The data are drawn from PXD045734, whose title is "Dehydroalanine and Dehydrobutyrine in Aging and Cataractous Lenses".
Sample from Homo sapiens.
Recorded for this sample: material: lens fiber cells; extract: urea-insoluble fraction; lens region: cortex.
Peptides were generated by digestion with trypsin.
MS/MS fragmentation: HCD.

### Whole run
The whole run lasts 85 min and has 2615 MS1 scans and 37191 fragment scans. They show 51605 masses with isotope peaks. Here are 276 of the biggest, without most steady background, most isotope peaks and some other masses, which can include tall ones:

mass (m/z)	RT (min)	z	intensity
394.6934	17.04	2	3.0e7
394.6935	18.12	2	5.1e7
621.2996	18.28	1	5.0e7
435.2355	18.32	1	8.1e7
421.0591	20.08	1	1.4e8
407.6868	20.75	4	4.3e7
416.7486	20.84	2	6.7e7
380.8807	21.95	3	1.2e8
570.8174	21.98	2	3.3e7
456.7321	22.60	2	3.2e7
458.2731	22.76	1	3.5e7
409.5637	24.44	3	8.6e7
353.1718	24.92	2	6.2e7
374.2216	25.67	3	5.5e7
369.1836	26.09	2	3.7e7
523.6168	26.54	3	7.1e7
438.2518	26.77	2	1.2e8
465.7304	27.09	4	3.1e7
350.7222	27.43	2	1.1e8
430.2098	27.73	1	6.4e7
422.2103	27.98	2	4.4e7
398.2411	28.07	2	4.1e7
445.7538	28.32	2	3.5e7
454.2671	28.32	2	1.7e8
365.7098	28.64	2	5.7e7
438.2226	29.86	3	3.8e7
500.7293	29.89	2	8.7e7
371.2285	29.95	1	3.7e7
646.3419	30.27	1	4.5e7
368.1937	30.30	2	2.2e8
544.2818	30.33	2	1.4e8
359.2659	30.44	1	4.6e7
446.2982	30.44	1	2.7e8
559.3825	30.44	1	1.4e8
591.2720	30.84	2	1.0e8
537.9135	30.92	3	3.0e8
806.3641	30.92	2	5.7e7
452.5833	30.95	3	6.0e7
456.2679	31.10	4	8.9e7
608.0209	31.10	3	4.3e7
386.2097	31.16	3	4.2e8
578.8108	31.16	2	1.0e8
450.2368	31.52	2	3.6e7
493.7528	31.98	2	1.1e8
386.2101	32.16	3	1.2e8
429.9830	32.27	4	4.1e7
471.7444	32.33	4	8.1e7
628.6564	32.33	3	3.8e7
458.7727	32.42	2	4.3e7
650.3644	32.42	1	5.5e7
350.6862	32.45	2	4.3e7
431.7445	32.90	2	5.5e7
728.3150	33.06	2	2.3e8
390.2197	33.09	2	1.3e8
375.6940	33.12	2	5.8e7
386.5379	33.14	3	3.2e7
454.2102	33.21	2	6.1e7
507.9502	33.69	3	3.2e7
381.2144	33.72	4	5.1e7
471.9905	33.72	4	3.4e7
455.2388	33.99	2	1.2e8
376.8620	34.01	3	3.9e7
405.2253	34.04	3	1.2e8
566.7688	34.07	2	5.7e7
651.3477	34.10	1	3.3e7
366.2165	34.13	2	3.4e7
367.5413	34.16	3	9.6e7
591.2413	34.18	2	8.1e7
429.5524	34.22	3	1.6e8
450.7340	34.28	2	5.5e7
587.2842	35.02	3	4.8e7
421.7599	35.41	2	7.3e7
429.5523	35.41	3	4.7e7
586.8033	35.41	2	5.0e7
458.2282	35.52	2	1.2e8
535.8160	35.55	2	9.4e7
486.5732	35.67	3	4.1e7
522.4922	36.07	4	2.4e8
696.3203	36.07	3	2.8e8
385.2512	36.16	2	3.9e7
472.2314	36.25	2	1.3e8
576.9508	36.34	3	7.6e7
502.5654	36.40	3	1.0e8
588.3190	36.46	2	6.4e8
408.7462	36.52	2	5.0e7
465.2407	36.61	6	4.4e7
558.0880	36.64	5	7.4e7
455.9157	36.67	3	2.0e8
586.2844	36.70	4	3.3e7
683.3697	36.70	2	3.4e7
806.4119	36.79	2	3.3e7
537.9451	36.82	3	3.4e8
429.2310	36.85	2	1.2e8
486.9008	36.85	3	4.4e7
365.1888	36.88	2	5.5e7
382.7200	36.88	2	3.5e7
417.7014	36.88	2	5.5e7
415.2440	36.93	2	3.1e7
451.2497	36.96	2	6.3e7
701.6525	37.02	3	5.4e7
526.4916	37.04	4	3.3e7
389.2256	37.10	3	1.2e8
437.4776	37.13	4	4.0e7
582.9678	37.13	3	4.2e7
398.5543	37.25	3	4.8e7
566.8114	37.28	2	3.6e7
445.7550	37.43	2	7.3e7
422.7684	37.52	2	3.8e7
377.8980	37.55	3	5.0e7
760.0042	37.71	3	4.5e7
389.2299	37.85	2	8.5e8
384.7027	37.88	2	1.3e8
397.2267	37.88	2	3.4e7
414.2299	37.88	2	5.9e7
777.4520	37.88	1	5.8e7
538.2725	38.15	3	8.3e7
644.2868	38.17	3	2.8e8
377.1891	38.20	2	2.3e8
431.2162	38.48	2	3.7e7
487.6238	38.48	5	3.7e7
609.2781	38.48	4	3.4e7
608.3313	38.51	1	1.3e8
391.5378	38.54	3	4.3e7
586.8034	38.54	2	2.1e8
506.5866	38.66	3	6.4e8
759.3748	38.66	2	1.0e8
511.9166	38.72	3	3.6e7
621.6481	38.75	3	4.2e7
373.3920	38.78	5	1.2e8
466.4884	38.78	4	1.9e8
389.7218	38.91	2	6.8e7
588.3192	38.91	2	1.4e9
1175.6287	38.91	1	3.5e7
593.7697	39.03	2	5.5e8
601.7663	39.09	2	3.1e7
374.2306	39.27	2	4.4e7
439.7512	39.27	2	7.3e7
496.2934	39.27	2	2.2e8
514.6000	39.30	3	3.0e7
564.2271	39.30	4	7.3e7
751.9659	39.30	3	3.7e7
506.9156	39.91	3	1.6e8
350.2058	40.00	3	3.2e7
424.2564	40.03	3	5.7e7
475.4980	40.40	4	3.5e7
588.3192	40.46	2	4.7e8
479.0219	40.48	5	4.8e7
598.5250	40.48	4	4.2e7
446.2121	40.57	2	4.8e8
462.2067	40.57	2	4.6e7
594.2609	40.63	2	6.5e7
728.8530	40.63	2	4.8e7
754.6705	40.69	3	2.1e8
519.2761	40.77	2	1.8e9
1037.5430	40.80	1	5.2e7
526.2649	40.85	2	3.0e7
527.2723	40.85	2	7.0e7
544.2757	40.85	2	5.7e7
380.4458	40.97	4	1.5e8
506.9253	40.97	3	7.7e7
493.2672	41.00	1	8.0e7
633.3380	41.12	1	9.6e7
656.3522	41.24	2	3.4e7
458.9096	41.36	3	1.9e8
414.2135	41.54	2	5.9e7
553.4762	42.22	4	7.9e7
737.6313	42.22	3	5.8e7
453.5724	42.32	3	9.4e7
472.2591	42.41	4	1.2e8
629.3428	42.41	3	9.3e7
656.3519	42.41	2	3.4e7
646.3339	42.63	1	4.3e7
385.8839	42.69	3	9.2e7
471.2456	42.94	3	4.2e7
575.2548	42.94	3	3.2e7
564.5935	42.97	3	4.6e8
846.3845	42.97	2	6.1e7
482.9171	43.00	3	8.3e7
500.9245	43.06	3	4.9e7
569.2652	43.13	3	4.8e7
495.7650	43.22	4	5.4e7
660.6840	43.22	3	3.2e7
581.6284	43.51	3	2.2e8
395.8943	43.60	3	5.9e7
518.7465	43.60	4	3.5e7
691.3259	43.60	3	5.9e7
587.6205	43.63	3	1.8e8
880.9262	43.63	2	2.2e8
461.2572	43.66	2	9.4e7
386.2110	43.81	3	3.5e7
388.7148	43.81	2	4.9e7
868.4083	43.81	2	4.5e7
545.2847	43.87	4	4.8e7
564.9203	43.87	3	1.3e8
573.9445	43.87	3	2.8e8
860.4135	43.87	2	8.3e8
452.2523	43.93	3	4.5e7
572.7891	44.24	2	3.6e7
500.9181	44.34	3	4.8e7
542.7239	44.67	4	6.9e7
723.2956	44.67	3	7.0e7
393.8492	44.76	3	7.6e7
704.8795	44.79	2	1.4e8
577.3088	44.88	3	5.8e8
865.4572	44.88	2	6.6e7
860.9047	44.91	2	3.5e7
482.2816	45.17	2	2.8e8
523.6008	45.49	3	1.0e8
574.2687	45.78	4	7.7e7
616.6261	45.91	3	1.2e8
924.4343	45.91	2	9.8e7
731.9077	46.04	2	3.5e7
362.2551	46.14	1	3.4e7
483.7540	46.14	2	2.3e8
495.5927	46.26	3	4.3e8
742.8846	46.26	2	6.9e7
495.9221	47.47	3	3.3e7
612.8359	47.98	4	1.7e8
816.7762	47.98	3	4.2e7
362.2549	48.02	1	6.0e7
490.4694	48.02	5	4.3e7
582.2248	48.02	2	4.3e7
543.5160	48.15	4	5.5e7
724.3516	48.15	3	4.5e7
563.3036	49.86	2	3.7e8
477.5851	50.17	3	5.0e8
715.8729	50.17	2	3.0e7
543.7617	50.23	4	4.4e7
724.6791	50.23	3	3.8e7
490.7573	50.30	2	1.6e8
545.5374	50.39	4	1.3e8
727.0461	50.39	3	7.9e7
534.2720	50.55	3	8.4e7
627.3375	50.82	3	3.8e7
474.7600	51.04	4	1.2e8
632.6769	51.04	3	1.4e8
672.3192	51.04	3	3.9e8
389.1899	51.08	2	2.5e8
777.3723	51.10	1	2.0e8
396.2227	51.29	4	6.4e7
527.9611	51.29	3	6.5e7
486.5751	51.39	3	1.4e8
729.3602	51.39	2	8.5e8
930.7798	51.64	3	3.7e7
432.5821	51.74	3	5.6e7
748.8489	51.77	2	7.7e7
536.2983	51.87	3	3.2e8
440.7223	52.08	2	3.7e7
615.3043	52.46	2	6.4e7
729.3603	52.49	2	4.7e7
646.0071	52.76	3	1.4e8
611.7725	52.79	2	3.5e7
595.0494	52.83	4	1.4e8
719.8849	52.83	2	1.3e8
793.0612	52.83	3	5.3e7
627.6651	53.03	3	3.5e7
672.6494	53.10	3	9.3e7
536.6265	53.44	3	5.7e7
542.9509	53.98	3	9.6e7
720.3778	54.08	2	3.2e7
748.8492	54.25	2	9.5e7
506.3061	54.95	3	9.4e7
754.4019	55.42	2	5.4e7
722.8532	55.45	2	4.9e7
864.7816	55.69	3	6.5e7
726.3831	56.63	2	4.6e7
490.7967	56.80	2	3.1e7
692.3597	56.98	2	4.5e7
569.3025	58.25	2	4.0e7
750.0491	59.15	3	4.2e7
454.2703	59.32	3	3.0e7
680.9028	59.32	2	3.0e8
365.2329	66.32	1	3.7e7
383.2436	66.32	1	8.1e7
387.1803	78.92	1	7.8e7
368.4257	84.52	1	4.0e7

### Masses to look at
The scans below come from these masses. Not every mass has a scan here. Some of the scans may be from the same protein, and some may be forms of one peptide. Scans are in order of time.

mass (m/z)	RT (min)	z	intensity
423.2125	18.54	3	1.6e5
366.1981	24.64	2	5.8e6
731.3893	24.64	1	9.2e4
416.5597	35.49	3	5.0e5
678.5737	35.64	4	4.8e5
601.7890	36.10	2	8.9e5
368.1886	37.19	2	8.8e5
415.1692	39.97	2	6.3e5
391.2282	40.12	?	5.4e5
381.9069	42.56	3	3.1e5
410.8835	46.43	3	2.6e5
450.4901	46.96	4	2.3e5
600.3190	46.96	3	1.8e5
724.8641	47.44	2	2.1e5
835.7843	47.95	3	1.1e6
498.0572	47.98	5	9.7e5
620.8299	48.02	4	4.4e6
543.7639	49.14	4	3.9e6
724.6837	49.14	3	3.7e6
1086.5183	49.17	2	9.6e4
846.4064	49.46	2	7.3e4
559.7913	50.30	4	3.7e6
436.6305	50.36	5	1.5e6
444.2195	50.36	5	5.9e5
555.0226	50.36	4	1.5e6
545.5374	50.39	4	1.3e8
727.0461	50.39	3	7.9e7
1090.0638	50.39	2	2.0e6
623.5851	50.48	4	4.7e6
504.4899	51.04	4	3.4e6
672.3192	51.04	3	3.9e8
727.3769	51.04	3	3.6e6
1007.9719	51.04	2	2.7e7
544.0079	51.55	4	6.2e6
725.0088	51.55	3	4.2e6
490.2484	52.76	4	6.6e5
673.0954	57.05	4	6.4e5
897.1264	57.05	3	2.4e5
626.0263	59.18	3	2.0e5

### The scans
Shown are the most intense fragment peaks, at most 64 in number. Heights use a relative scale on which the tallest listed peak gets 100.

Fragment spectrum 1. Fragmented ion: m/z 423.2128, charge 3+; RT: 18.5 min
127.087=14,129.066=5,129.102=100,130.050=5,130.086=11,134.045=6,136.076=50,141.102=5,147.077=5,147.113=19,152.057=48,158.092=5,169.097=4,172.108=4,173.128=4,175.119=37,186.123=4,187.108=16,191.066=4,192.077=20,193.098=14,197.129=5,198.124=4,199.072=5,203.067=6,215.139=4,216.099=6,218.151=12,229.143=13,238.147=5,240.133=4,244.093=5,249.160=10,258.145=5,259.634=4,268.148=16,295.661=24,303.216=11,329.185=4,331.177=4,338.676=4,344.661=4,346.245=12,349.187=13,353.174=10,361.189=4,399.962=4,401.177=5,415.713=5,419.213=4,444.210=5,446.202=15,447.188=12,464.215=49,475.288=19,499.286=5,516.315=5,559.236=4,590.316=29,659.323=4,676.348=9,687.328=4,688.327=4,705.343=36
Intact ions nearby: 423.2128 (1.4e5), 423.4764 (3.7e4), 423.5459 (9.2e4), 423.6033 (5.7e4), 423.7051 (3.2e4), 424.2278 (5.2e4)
Call: KGYN(+0.98)VN(+0.98)DEKAK, probability 99%
Annotated peaks:
mz,ion
129.102,y1-H2O
136.076,imm(Y)
464.215,b4
705.343,y6
590.316,y5
295.661,y5++
147.113,y1
475.288,y4
446.202,b4-H2O
229.143,y4-H2O++
349.187,b3
346.245,y3
447.188,b4-NH3
218.151,y2
130.086,y1-NH3
353.174,y6++
258.145,int. EK
444.210,int. DEKA
238.147,y4++
687.328,y6-H2O
331.177,b3-H2O
329.185,int. EKA
240.133,int. EK-H2O
169.097,b2-NH3
344.661,y6-NH3++
186.123,b2

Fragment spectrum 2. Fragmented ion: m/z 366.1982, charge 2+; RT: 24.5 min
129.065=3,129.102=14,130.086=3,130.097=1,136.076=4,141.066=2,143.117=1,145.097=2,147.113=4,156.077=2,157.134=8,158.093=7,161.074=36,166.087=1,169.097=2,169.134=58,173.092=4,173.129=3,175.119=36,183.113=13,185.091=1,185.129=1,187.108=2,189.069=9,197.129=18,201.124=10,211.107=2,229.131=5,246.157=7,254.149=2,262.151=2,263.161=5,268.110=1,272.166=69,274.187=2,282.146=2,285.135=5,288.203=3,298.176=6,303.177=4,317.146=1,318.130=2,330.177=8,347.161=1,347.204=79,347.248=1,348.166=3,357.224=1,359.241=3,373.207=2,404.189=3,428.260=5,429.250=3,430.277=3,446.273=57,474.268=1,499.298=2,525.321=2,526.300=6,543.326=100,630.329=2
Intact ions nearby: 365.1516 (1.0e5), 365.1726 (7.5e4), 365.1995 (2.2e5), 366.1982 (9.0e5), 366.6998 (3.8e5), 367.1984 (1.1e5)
Call: GMPVTAR, probability 99%
Annotated peaks:
mz,ion
543.326,y5
347.204,y3
272.166,y5++
169.134,int. PV-CO
446.273,y4
161.074,a2
175.119,y1
197.129,int. PV
183.113,int. VT-H2O
201.124,int. VT
189.069,b2
330.177,y3-NH3
158.093,y1-NH3
246.157,y2
298.176,int. PVT
526.300,y5-NH3
263.161,y5-H2O++
428.260,y4-H2O
229.131,y2-NH3
173.092,int. TA
429.250,y4-NH3
173.129,int. VT-CO
145.097,int. TA-CO
268.110,b3-H2O

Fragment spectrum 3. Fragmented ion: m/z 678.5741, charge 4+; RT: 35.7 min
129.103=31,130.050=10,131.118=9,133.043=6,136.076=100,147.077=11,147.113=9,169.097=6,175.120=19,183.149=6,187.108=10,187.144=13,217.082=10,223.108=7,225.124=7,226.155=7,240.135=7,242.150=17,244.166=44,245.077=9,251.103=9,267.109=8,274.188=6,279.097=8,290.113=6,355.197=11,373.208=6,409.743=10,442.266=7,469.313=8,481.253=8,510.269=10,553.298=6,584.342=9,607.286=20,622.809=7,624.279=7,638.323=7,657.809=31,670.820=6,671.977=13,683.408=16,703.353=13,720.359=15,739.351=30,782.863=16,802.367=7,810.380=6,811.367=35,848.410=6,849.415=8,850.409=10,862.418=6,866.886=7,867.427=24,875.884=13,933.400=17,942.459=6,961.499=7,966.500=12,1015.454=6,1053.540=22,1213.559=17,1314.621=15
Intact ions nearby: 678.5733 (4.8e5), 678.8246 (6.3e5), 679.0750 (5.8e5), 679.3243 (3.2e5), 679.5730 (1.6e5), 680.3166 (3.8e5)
Call: IQKVDVYDEGSYTC(+57.02)SVQTQHEPK, probability 99%
Annotated peaks:
mz,ion
136.076,imm(Y)
244.166,y2
811.367,y14++
657.809,y11++
129.103,y1-H2O
867.427,y7
1053.540,y9
607.286,y10++
242.150,b2
1213.559,y10
933.400,y16++
683.408,b6
782.863,y13++
1314.621,y11
875.884,y15++
966.500,y8
355.197,y3-H2O
187.108,y3++
510.269,y4
850.409,y7-NH3
217.082,int. DE-CO
147.113,y1
251.103,int. SY
245.077,int. DE
584.342,b5
849.415,y7-H2O
481.253,b8++
279.097,int. YD
469.313,b4
267.109,int. HE
225.124,b2-NH3
442.266,int. KVDV
961.499,b8
638.323,y5
866.886,y15-H2O++
802.367,y14-H2O++
226.155,b4-H2O++
223.108,int. SY-CO
373.208,y3
133.043,imm(C(cam))

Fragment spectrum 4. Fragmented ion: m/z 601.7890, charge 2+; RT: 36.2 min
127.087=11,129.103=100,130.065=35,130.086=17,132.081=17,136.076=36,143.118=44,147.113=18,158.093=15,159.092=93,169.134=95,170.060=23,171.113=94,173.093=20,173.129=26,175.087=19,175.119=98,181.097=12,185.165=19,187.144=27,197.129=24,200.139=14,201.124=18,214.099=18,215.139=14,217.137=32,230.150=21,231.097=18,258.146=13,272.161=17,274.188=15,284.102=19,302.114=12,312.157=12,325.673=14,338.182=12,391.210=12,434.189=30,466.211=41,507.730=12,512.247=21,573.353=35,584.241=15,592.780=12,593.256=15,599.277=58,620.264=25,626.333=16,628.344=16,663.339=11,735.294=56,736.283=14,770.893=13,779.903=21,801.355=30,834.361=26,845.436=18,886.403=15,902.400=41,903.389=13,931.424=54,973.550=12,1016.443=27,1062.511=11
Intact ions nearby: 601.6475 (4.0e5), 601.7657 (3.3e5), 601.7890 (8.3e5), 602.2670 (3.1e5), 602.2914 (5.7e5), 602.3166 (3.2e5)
Call: VATPVDWKDGD, probability 99%
Annotated peaks:
mz,ion
171.113,b2
159.092,imm(W)
735.294,y6
931.424,y8
143.118,a2
466.211,y8++
434.189,y4
834.361,y7
620.264,y5
272.161,b3
626.333,int. PVDWK
592.780,precursor-H2O++
507.730,y9-H2O++
312.157,int. PVD

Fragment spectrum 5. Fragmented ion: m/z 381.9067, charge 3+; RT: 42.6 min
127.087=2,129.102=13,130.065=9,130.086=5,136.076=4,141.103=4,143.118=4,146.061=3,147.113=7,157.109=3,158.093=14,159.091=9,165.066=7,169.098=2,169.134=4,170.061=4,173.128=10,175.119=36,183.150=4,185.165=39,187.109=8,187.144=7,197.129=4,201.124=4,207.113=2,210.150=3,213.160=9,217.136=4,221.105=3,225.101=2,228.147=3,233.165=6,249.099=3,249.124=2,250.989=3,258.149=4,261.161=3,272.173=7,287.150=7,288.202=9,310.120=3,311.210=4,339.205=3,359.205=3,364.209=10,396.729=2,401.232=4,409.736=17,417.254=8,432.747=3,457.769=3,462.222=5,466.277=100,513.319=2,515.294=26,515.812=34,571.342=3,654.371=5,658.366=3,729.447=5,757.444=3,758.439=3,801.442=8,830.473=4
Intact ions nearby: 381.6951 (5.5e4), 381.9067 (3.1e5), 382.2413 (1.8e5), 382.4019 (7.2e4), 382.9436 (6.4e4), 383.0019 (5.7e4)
Call: LVLFRPGSVR, probability 99%
Annotated peaks:
mz,ion
466.277,y8++
185.165,a2
175.119,y1
515.812,y9++
515.294,y5
409.736,y7++
158.093,y1-NH3
213.160,b2
801.442,y7-NH3
187.109,int. SV
233.165,int. LF-CO
654.371,y6-NH3
401.232,int. FRP
258.149,y5++
261.161,int. LF
457.769,y8-NH3++
157.109,y1-H2O
169.098,int. SV-H2O

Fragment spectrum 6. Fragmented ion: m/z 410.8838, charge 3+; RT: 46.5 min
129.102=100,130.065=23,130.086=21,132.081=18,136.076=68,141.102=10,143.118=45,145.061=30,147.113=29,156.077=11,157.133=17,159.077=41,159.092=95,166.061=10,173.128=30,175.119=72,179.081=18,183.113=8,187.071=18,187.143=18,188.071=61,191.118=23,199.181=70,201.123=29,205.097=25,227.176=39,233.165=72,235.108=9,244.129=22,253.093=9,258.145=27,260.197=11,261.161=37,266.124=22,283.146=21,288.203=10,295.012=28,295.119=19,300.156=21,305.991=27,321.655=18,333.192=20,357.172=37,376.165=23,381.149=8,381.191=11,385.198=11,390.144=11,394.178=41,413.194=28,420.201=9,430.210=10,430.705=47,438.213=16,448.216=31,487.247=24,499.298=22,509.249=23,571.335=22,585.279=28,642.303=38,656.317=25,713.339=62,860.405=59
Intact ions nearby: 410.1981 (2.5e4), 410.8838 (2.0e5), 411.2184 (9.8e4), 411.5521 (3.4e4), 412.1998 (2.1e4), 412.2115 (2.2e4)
Call: SGIIFAGHDKW, probability 99%
Annotated peaks:
mz,ion
159.092,imm(W)
713.339,y6
860.405,y7
430.705,y7++
642.303,y5
357.172,y6++
448.216,y3
145.061,b2
413.194,int. FAGH
585.279,y4
258.145,b3
205.097,y1
487.247,y8++
266.124,int. AGH
333.192,y2
321.655,y5++
438.213,int. GHDK
430.210,y3-H2O
381.149,int. AGHD

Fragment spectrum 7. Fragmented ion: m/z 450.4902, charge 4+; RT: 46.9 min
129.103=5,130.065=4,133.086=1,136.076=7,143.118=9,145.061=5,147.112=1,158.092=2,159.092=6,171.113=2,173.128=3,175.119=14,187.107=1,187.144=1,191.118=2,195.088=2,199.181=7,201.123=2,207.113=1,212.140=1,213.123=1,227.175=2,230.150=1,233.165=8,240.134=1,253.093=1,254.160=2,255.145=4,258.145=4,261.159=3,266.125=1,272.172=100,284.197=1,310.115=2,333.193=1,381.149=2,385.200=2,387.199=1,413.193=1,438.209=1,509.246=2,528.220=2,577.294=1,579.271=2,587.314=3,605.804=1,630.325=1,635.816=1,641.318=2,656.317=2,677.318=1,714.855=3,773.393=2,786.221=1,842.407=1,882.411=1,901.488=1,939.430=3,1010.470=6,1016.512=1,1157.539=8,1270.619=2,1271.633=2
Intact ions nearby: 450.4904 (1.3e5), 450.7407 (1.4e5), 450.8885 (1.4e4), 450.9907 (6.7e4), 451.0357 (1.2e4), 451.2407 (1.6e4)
Against scan 6, this peptide measures about 568.30 Da heavier. The peaks in common include that scan's b2 and b3. Shifted by that mass, divided by the ion's charge: that scan's y1 to 773.393 (y6 here), y2 to 901.488 (y7 here), y3 to 1016.512 (y8 here), y5++ to 605.804 (y10++ here), y6++ to 641.318 (y11++ here).
Call: SGIIFAGHDKWSLDPR, probability 99%
Annotated peaks:
mz,ion
272.172,y2
175.119,y1
143.118,int. GI-CO
233.165,int. IF-CO
199.181,int. II-CO
159.092,imm(W)
145.061,b2
255.145,y2-NH3
258.145,b3
173.128,int. SL-CO
261.159,int. IF
714.855,y12++
587.314,y5
171.113,int. GI
641.318,y11++
195.088,int. GH
254.160,y2-H2O
227.175,int. II
773.393,y6
385.200,y9+++
381.149,int. AGHD
158.092,y1-NH3
201.123,int. SL
310.115,int. GHD
1016.512,y8
253.093,int. HD
413.193,int. FAGH
266.125,int. AGH
284.197,int. GII
387.199,y3
438.209,int. GHDK
901.488,y7
240.134,b3-H2O
605.804,y10++
577.294,y9++
230.150,a3

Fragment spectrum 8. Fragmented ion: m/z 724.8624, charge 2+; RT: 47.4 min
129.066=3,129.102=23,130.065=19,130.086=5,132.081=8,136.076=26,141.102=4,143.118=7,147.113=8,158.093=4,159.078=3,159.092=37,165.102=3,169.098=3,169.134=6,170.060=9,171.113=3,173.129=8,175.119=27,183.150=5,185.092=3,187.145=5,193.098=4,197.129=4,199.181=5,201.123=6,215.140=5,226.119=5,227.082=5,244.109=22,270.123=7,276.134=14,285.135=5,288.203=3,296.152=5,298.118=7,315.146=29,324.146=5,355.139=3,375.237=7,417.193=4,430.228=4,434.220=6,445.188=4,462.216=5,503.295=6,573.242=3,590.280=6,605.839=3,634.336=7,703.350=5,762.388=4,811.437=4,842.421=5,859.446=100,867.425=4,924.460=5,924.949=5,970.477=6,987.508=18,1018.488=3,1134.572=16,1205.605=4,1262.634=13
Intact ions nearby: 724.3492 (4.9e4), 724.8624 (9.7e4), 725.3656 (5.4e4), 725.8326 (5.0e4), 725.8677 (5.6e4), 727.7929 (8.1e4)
Call: WGAFQPQMQSLR, probability 99%
Annotated peaks:
mz,ion
859.446,y7
159.092,imm(W)
315.146,b3
175.119,y1
244.109,b2
987.508,y8
1134.572,y9
276.134,int. FQ
1262.634,y11
173.129,int. SL-CO
375.237,y3
634.336,y5
201.123,int. SL
970.477,y8-NH3
434.220,a4
503.295,y4
590.280,b5
462.216,b4
842.421,y7-NH3
226.119,int. QP
1205.605,y10
158.093,y1-NH3
430.228,y7++
762.388,y6
129.066,int. GA
288.203,y2
573.242,b5-NH3

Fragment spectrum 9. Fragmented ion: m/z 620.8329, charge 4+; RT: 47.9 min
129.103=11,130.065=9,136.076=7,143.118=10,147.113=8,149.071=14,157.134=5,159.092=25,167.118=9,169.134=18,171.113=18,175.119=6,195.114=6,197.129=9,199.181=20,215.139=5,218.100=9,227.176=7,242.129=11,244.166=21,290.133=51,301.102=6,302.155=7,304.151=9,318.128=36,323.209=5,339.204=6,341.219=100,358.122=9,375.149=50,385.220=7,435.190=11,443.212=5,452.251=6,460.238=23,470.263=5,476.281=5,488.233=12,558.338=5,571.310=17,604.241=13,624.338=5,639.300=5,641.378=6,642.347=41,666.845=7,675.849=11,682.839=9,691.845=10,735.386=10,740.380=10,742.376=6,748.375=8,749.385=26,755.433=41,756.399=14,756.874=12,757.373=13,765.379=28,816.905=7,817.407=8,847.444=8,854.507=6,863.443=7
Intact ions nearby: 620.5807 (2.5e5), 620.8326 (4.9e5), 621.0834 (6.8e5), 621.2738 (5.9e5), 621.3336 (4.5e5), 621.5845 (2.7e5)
Call: LRDKQW(+31.99)HLEGSFPVLATEPPK, probability 80%
Annotated peaks:
mz,ion
341.219,y3
642.347,y6
755.433,y7
765.379,b12++
159.092,imm(W)
244.166,y2
169.134,int. PV-CO
171.113,y3++
571.310,y5
757.373,b12-NH3++ 13C
756.874,b12-NH3++
129.103,y1-H2O
691.845,b11++
682.839,b11-H2O++
167.118,int. PP-CO
197.129,int. PV
147.113,y1
385.220,b3
863.443,b14++
641.378,b5
452.251,y4-H2O
854.507,y8
195.114,int. PP
470.263,y4
323.209,y3-H2O
476.281,y9++

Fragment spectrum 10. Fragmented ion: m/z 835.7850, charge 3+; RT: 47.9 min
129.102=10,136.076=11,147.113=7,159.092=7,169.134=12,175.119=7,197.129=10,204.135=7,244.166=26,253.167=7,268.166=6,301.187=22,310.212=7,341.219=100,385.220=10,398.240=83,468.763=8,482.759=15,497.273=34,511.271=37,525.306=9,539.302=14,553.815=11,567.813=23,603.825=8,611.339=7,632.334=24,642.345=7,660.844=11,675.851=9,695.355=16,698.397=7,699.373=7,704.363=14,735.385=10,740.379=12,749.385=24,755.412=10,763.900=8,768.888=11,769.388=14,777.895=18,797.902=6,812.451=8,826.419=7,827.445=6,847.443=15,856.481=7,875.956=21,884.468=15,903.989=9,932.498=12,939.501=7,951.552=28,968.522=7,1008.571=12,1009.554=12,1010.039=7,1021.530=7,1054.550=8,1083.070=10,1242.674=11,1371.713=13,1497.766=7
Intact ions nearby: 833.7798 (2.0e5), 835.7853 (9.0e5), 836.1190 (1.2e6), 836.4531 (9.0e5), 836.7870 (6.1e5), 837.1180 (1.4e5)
Call: LRDK(+57.02)QWHLEGSFPVLATEPPK, probability 65%; else LRDKQWH(+57.02)LEGSFPVLATEPPK, probability 5%
Same sequence; the site is what is uncertain.
Annotated peaks, taking the likeliest candidate:
mz,ion
341.219,y3
511.271,b7++
951.552,y9
244.166,y2
632.334,b9++
567.813,b8++
875.956,b14++
777.895,b12++
695.355,b11-H2O++
884.468,b6
704.363,b11++
769.388,b12-NH3++
1371.713,y13
169.134,int. PV-CO
932.498,b15++
1242.674,y12
768.888,b12-H2O++
660.844,b10++
385.220,b3
197.129,int. PV
129.102,y1-H2O
1083.070,b18++
310.212,int. PVL
159.092,imm(W)
611.339,int. PVLATE
253.167,b2-NH3
826.419,b13++
698.397,b5
147.113,y1
1021.530,b7
642.345,y6
856.481,a6

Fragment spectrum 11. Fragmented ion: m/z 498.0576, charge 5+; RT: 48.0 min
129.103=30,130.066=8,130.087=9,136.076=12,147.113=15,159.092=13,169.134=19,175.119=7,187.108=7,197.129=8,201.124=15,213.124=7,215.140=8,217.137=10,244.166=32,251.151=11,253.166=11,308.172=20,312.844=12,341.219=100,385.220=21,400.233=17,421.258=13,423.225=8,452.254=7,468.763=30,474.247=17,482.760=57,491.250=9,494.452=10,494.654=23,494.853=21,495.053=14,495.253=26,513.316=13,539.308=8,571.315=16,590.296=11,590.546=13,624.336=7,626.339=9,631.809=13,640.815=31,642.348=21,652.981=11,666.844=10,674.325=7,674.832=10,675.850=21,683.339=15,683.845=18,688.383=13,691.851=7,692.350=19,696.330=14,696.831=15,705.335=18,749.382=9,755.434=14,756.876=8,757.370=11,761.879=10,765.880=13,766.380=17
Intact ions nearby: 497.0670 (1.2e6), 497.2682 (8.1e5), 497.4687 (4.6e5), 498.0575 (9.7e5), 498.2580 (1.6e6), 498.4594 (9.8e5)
Call: unknown

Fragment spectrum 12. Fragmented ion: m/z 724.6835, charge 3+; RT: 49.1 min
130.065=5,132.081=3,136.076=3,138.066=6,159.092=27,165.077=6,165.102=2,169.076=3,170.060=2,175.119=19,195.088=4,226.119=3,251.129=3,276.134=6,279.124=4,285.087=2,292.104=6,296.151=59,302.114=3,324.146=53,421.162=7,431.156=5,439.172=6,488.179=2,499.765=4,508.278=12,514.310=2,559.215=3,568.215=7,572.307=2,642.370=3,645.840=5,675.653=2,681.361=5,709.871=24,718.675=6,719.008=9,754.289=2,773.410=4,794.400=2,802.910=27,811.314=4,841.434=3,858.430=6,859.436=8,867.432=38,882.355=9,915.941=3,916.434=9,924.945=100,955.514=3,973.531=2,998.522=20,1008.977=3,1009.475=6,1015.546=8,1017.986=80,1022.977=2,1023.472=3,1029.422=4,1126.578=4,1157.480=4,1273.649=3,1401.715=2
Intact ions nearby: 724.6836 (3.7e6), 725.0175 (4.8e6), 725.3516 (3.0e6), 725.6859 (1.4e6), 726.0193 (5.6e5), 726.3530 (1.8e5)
Call: HWN(+0.98)EWGAFQPQMQSLRR, probability 99%
Annotated peaks:
mz,ion
924.945,y15++
1017.986,y16++
296.151,a2
324.146,b2
867.432,y14++
159.092,imm(W)
802.910,y13++
709.871,y12++
998.522,y8-NH3
175.119,y1
508.278,y8++
916.434,y15-NH3++
719.008,precursor-NH3+++
882.355,b7
1015.546,y8
568.215,b4
421.162,b3-H2O
858.430,y14-H2O++
439.172,b3
718.675,precursor-H2O+++
1009.475,y16-NH3++
276.134,int. FQ
431.156,int. WN(+0.98)E
681.361,y11++
645.840,y10++
1029.422,b8
499.765,y8-NH3++
811.314,b6
1126.578,y9-NH3
1157.480,b9
773.410,y6-NH3
915.941,y15-H2O++
226.119,int. QP
302.114,int. WN(+0.98)
1008.977,y16-H2O++
1273.649,y10-NH3
642.370,y5-NH3
794.400,y13-NH3++
572.307,y9++
1401.715,y12-NH3
488.179,int. N(+0.98)EWG
514.310,y4-NH3
754.289,b5

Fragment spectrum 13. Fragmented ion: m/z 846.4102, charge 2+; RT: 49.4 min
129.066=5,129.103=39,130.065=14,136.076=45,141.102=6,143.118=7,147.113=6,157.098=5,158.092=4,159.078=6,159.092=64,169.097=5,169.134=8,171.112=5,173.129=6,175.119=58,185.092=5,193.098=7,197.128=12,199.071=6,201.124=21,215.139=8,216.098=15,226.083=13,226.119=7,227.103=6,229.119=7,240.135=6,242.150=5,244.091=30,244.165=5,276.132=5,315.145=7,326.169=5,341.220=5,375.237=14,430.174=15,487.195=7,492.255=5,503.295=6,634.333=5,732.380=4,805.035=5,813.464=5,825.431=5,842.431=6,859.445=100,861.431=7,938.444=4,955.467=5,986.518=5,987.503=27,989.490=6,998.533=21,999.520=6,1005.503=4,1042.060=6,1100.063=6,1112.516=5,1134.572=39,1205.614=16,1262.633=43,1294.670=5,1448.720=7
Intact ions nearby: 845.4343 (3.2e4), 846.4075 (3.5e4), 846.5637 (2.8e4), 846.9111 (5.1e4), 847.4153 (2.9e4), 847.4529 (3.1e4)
Against scan 8, this peptide measures about 243.10 Da heavier. The peaks in common include that scan's y3, y4, y5, y7, y8, y9, y10 and y11. Moved by the same mass: scan 8's b2 to 487.195 (b4 here).
Call: NEWGAFQPQMQSLR, probability 99%
Annotated peaks:
mz,ion
859.445,y7
159.092,imm(W)
175.119,y1
1262.633,y11
1134.572,y9
244.091,b2
987.503,y8
201.124,int. SL
1205.614,y10
216.098,a2
430.174,b3
375.237,y3
226.083,b2-H2O
1448.720,y12
315.145,int. WGA
226.119,int. QP
487.195,b4
842.431,y7-NH3
173.129,int. SL-CO
503.295,y4
634.333,y5
276.132,int. FQ
129.066,int. GA
158.092,y1-NH3

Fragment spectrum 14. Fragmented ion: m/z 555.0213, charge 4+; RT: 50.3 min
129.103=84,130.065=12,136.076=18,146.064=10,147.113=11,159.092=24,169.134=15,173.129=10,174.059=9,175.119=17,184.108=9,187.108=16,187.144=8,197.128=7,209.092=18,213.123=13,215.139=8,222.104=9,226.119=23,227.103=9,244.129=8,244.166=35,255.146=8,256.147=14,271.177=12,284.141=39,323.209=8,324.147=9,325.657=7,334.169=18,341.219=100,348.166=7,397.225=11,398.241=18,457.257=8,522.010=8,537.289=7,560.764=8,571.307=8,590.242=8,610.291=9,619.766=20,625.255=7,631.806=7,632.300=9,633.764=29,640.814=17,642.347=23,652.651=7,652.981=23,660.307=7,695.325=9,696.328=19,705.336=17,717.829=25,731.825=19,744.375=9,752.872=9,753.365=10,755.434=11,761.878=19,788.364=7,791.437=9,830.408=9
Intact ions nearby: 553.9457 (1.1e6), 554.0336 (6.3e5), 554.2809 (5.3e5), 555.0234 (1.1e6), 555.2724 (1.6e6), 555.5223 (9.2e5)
Call: DKQWHLEGSFPVLATEPPK plus a calcium ion in place of two protons (+37.947 Da), site not determined, probability 90%
Annotated peaks:
mz,ion
341.219,y3
129.103,y1-H2O
244.166,y2
633.764,b10++
159.092,imm(W)
226.119,b2-H2O
642.347,y6
696.328,y13-H2O++
731.825,b12++
761.878,y14++
705.336,y13++
169.134,int. PV-CO
755.434,y7
147.113,y1
753.365,y14-NH3++
324.147,int. WH
695.325,b5
830.408,y15++
752.872,y14-H2O++
227.103,b2-NH3
571.307,y5
244.129,b2
323.209,y3-H2O
788.364,b13++
625.255,b10-NH3++
197.128,int. PV
348.166,b5++

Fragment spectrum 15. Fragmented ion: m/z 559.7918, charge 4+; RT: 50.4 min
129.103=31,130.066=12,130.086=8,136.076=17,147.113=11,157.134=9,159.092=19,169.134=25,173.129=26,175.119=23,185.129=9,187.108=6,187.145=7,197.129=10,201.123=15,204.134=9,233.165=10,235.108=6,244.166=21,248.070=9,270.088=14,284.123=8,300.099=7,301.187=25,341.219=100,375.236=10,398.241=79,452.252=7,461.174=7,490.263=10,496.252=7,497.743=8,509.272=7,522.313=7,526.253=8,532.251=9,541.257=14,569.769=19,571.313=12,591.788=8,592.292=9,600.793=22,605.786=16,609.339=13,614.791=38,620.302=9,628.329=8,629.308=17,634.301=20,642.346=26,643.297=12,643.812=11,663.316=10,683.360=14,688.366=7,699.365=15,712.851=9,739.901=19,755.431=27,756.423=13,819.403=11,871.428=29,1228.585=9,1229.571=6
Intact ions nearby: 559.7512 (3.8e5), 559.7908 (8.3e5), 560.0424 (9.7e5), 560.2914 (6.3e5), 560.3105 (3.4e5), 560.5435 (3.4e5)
Call: DKQWHLEGSFPVLATE(+57.02)PPK, probability 20%; else (+57.02)-DKQWHLEGSFPVLATEPPK, probability 15%; else DK(+57.02)QWHLEGSFPVLATEPPK, probability 10%; else DKQWH(+57.02)LEGSFPVLATEPPK, probability 10%
Same sequence; the site is what is uncertain.
Annotated peaks, taking the likeliest candidate:
mz,ion
341.219,y3
614.791,b10++
129.103,y1-H2O
244.166,y2
159.092,imm(W)
605.786,b10-H2O++
699.365,y6
541.257,b9++
147.113,y1
663.316,b11++
532.251,b9-H2O++
1228.585,b10
712.851,b12++
497.743,b8++
130.086,y1-NH3
628.329,y5
509.272,y4-H2O

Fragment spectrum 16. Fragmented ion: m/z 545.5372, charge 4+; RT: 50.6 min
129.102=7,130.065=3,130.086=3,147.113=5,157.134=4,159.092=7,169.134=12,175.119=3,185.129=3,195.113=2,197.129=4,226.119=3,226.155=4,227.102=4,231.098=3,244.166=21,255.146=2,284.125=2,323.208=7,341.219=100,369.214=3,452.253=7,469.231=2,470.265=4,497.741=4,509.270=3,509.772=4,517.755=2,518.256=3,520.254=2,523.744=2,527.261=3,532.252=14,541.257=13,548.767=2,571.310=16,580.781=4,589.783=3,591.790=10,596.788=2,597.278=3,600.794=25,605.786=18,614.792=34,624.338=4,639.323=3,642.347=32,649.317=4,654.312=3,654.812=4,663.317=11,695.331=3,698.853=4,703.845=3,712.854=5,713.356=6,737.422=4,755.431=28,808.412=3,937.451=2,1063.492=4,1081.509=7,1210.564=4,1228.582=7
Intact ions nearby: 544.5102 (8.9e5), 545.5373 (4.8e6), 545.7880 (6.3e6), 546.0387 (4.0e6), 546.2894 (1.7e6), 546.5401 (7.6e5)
Against scan 14, this peptide measures about 37.94 Da lighter. Shared peaks include that scan's b5, y1, y2, y3, y5, y6 and y7. Moved by the same mass, divided by the ion's charge: that scan's b10++ to 614.792, b12++ to 712.854.
Call: DKQWHLEGSFPVLATEPPK, probability 99%
Annotated peaks:
mz,ion
341.219,y3
614.792,b10++
642.347,y6
755.431,y7
244.166,y2
605.786,b10-H2O++
571.310,y5
532.252,b9-H2O++
541.257,b9++
169.134,int. PV-CO
663.317,b11++
452.253,y4-H2O
129.102,y1-H2O
159.092,imm(W)
1081.509,b9
1228.582,b10
323.208,y3-H2O
713.356,b12++ 13C
147.113,y1
712.854,b12++
497.741,b8++
1063.492,b9-H2O
157.134,int. LA-CO
737.422,y7-H2O
226.155,y2-H2O
624.338,y6-H2O
1210.564,b10-H2O
227.102,b2-NH3
470.265,y4
197.129,int. PV
654.812,b11-H2O++ 13C
369.214,y7-H2O++
654.312,b11-H2O++
185.129,int. LA
130.086,y1-NH3
226.119,b2-H2O
808.412,b6
695.331,b5
703.845,b12-H2O++
231.098,int. TE
937.451,b7
469.231,b7++
195.113,int. PP

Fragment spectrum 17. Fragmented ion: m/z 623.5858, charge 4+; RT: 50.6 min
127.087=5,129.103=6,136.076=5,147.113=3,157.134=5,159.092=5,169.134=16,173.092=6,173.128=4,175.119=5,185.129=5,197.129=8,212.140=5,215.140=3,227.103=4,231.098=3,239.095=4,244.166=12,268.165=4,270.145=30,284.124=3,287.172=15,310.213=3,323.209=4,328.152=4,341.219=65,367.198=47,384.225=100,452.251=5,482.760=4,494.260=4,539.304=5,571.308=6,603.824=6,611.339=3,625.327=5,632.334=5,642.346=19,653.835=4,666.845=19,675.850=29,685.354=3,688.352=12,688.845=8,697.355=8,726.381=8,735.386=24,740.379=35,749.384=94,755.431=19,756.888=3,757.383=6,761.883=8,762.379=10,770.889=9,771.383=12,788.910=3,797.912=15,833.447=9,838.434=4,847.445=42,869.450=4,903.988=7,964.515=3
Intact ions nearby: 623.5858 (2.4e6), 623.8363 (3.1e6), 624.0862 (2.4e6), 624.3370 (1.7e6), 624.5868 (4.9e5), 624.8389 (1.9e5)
Call: no reliable match

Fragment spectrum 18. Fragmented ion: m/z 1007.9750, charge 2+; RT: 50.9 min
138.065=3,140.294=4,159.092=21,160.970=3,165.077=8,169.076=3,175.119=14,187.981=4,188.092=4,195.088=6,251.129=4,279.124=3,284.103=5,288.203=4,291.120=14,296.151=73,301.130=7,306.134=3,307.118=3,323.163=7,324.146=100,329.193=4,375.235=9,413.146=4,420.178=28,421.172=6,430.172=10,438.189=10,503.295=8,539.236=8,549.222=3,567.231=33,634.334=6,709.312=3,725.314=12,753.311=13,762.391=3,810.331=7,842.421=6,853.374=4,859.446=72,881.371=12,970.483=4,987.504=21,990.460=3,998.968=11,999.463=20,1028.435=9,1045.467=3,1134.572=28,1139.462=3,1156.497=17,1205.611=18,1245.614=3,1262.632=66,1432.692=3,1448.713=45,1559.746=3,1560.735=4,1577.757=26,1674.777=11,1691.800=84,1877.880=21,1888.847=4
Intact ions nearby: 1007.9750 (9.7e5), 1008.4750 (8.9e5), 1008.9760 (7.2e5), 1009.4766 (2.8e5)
Compared with scan 13, the neutral mass is about 323.13 Da heavier. Recurring here: scan 13's y4, y5, y7, y8, y9, y10, y11 and y12. Shifted by that mass: that scan's b2 to 567.231 (b4 here), b3 to 753.311 (b5 here), b4 to 810.331 (b6 here).
Call: HWNEWGAFQPQMQSLR, probability 99%
Annotated peaks:
mz,ion
324.146,b2
1691.800,y14
296.151,a2
859.446,y7
1262.632,y11
1448.713,y12
567.231,b4
1134.572,y9
420.178,b3-H2O
1577.757,y13
987.504,y8
159.092,imm(W)
1877.880,y15
999.463,precursor-NH3++
1205.611,y10
1156.497,b9
175.119,y1
753.311,b5
881.371,b7
725.314,a5
1674.777,y14-NH3
998.968,precursor-H2O++
438.189,b3
430.172,int. WNE
1028.435,b8
375.235,y3
503.295,y4
539.236,a4
301.130,int. WN
810.331,b6
634.334,y5
842.421,y7-NH3
853.374,a7
970.483,y8-NH3
288.203,y2
1560.735,y13-NH3
1139.462,b9-NH3
549.222,b4-H2O
1559.746,y13-H2O
306.134,b2-H2O
762.391,y6
1245.614,y11-NH3

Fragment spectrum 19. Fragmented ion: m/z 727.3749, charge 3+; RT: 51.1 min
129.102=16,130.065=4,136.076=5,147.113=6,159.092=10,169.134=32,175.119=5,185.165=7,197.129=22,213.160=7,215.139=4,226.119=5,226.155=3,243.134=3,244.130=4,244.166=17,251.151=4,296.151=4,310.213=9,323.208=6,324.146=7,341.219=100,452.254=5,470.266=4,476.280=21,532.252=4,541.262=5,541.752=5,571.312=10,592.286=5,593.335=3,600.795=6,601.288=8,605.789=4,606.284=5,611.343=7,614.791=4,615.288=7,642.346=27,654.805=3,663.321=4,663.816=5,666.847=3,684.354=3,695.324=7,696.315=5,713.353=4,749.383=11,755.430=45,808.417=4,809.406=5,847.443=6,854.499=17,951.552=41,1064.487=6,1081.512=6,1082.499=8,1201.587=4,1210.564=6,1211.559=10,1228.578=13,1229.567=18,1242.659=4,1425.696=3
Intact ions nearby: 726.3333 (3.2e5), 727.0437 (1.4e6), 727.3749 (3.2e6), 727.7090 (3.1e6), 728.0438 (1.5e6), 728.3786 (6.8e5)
Compared with scan 16, this peptide measures about 0.98 Da heavier. The peaks in common include scan 16's y1, y2, y3, y4, y5, y6 and y7. Moved by the same mass, divided by the ion's charge: that scan's b5 to 696.315, b6 to 809.406, b9 to 1082.499, b9++ to 541.752, b10 to 1229.567.
Call: DKQ(+0.98)WHLEGSFPVLATEPPK, probability 90%
Annotated peaks:
mz,ion
341.219,y3
755.430,y7
951.552,y9
169.134,int. PV-CO
642.346,y6
197.129,int. PV
476.280,y9++
1229.567,b10
244.166,y2
854.499,y8
129.102,y1-H2O
571.312,y5
159.092,imm(W)
1211.559,b10-H2O
310.213,int. PVL
1082.499,b9
615.288,b10++
213.160,int. VL
324.146,int. WH
611.343,int. PVLATE
185.165,int. VL-CO
1064.487,b9-H2O
323.208,y3-H2O
147.113,y1
606.284,b10-H2O++
663.816,b11++
226.119,b2-H2O
696.315,b5
452.254,y4-H2O
541.752,b9++
809.406,b6
251.151,int. HL
244.130,b2
215.139,int. LE-CO
1242.659,y12
470.266,y4
296.151,int. WH-CO
713.353,b12++
654.805,b11-H2O++
243.134,int. LE
226.155,y2-H2O
593.335,y11++
1425.696,b12

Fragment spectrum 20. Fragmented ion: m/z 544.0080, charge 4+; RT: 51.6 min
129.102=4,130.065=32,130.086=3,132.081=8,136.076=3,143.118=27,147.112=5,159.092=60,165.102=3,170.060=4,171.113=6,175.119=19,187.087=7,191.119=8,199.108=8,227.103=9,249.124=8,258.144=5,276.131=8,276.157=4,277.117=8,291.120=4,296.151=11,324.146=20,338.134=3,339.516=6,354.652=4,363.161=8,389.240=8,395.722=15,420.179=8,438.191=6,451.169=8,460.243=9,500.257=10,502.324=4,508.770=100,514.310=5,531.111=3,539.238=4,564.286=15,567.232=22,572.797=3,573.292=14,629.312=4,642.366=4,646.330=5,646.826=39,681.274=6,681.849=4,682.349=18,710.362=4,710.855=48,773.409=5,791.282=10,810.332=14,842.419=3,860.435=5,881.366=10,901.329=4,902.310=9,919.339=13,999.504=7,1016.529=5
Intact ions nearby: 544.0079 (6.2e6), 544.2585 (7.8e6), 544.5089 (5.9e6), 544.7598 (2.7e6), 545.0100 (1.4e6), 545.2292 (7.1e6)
Relative to scan 12, the neutral mass is about 0.97 Da heavier. The peaks in common include that scan's b2 and y1. Shifted by that mass, divided by the ion's charge: that scan's y8 to 1016.529, y8++ to 508.770.
Call: HWNEWGAFQ(+0.98)PQ(+0.98)MQSLRR, probability 98%
Annotated peaks:
mz,ion
508.770,y8++
159.092,imm(W)
710.855,y12++
646.826,y10++
567.232,b4
324.146,b2
175.119,y1
682.349,y11++
564.286,y9-H2O++
395.722,y6++
573.292,y9++
810.332,b6
296.151,a2
500.257,y8-NH3++
881.366,b7
227.103,int. Q(+0.98)P
460.243,y7++
249.124,int. FQ(+0.98)-CO
420.179,b3-H2O
199.108,int. Q(+0.98)P-CO
277.117,int. FQ(+0.98)
999.504,y8-NH3
339.516,y8+++
438.191,b3
514.310,y4-NH3
773.409,y6-NH3
1016.529,y8
539.238,a4
642.366,y5-NH3

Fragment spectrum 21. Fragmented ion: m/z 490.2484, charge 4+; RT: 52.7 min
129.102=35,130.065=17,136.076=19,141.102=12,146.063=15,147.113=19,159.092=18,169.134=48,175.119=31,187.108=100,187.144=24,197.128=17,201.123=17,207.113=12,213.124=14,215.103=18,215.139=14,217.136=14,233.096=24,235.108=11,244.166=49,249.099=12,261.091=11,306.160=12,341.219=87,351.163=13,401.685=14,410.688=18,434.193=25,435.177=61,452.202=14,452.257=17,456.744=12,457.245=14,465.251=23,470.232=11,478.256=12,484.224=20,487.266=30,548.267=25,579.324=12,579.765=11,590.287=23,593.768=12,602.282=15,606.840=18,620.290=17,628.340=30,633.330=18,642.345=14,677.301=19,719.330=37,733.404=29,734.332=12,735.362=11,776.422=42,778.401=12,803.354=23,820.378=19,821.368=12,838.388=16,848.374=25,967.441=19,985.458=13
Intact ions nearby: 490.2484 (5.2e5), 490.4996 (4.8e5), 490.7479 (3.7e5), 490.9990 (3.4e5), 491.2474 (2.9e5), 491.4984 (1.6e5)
Call: none found

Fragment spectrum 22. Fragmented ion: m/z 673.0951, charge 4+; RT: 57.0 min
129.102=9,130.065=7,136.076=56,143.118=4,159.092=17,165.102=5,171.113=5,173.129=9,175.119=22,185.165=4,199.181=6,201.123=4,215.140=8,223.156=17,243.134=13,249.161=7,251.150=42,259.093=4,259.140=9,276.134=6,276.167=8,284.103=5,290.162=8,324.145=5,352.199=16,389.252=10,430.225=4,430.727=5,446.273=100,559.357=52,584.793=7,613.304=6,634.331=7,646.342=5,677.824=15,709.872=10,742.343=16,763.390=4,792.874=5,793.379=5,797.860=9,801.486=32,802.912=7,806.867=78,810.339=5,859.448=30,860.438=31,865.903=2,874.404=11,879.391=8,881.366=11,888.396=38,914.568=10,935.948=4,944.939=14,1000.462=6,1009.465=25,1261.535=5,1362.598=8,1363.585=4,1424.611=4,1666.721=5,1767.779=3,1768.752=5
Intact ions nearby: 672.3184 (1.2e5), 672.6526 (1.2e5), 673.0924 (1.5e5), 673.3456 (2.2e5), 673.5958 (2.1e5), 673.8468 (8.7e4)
Call: HLTPTGREFEGEEEYLEILGITR, probability 99%
Annotated peaks:
mz,ion
446.273,y4
806.867,b14++
136.076,imm(Y)
559.357,y5
251.150,b2
888.396,b15++
801.486,y7
1009.465,b17++
175.119,y1
223.156,a2
352.199,b3
742.343,b13++
677.824,b12++
944.939,b16++
243.134,int. LE
914.568,y8
389.252,y3
797.860,b14-H2O++
259.140,y2-NH3
276.167,y2
879.391,b15-H2O++
215.140,int. LT
584.793,b10++
613.304,b11++
1000.462,b17-H2O++
171.113,int. LG
259.093,int. EE
143.118,int. LG-CO

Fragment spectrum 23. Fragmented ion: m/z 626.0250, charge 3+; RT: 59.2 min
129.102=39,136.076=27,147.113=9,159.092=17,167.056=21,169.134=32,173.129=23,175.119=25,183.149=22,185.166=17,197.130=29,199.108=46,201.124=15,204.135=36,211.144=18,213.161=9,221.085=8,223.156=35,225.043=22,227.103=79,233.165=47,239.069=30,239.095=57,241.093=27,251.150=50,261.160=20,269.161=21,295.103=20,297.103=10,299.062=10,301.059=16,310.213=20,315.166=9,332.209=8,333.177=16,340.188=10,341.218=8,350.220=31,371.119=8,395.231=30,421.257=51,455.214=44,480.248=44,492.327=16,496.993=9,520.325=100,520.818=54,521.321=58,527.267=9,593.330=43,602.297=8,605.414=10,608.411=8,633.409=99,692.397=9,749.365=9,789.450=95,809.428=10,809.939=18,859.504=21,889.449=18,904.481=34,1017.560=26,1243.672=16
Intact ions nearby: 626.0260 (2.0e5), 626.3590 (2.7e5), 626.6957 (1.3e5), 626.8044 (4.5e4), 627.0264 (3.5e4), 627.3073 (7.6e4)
Call: HIVAVLPEIDPVLFQ(+0.98)GK, probability 99%
Annotated peaks:
mz,ion
520.325,b5
633.409,b6
789.450,y7
227.103,int. PE
421.257,b4
251.150,b2
233.165,int. LF-CO
199.108,int. PE-CO
455.214,int. PEID
480.248,y4
593.330,y5
129.102,y1-H2O
204.135,y2
223.156,a2
904.481,y8
169.134,int. PV-CO
350.220,b3
395.231,y7++
197.130,int. PV
1017.560,y9
183.149,int. LP-CO
859.504,b8
310.213,int. VLP
261.160,int. LF
211.144,int. LP
185.166,int. IV-CO
1243.672,y11
492.327,a5
333.177,y3
340.188,int. LPE
605.414,a6
315.166,y3-H2O
692.397,y6
213.161,int. IV
147.113,y1
332.209,b3-H2O

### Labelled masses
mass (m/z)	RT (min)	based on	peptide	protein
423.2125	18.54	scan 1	KGYN(+0.98)VN(+0.98)DEKAK	BASP1
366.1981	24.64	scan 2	GMPVTAR	PRDX6
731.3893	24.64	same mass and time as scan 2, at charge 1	GMPVTAR	PRDX6
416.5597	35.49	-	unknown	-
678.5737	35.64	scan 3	IQKVDVYDEGSYTC(+57.02)SVQTQHEPK	LSAMP
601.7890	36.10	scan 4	VATPVDWKDGD	PRDX6
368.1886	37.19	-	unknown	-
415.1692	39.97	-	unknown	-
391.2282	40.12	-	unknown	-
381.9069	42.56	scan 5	LVLFRPGSVR	LSAMP
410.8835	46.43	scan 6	SGIIFAGHDKW	LSAMP
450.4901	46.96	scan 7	SGIIFAGHDKWSLDPR	LSAMP
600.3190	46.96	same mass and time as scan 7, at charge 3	SGIIFAGHDKWSLDPR	LSAMP
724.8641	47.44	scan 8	WGAFQPQMQSLR	CRYBB1
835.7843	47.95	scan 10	LRDK(+57.02)QWHLEGSFPVLATEPPK (uncertain)	CRYBB1, if the peptide is right
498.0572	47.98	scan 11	unknown	-
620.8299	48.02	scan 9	LRDKQW(+31.99)HLEGSFPVLATEPPK (uncertain)	CRYBB1, if the peptide is right
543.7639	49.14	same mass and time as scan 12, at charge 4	HWN(+0.98)EWGAFQPQMQSLRR	CRYBB1
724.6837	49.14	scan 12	HWN(+0.98)EWGAFQPQMQSLRR	CRYBB1
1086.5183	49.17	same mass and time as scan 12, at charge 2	HWN(+0.98)EWGAFQPQMQSLRR	CRYBB1
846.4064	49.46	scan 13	NEWGAFQPQMQSLR	CRYBB1
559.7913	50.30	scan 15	DKQWHLEGSFPVLATE(+57.02)PPK (only a guess)	CRYBB1, if the peptide is right
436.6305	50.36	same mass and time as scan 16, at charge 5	DKQWHLEGSFPVLATEPPK	CRYBB1
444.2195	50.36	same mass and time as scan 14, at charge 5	DKQWHLEGSFPVLATEPPK, carrying a calcium ion in place of two protons (+37.947 Da) at an undetermined site	CRYBB1
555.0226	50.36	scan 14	DKQWHLEGSFPVLATEPPK plus a calcium ion in place of two protons (+37.947 Da), site not determined	CRYBB1
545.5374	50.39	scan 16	DKQWHLEGSFPVLATEPPK	CRYBB1
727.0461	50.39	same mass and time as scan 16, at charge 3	DKQWHLEGSFPVLATEPPK	CRYBB1
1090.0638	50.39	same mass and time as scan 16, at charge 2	DKQWHLEGSFPVLATEPPK	CRYBB1
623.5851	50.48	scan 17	unknown	-
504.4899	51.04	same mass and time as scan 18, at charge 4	HWNEWGAFQPQMQSLR	CRYBB1
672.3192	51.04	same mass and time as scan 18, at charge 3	HWNEWGAFQPQMQSLR	CRYBB1
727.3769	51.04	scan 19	DKQ(+0.98)WHLEGSFPVLATEPPK	CRYBB1
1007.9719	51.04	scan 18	HWNEWGAFQPQMQSLR	CRYBB1
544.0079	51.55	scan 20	HWNEWGAFQ(+0.98)PQ(+0.98)MQSLRR	CRYBB1
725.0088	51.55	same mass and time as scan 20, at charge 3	HWNEWGAFQ(+0.98)PQ(+0.98)MQSLRR	CRYBB1
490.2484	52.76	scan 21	unknown	-
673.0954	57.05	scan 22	HLTPTGREFEGEEEYLEILGITR	LSAMP
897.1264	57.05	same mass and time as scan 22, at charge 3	HLTPTGREFEGEEEYLEILGITR	LSAMP
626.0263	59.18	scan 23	HIVAVLPEIDPVLFQ(+0.98)GK	NAGK

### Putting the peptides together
- Scans 2 and 4: 2 peptides of Peroxiredoxin-6 (PRDX6, P30041). These scans cover residues 126-132 and 175-185 of its 224 residues.
- Scans 3, 5, 6, 7 and 22: 5 peptides of Limbic system-associated membrane protein (LSAMP, Q13449). These scans cover residues 68-83, 98-120, 167-189 and 303-312 of its 338 residues.
- Scans 8, 12, 13, 14, 16, 18, 19 and 20: 5 peptides of Beta-crystallin B1 (CRYBB1, P53674). These scans cover residues 215-231 and 234-252 of its 252 residues. Scans 9, 10 and 15 may belong here too.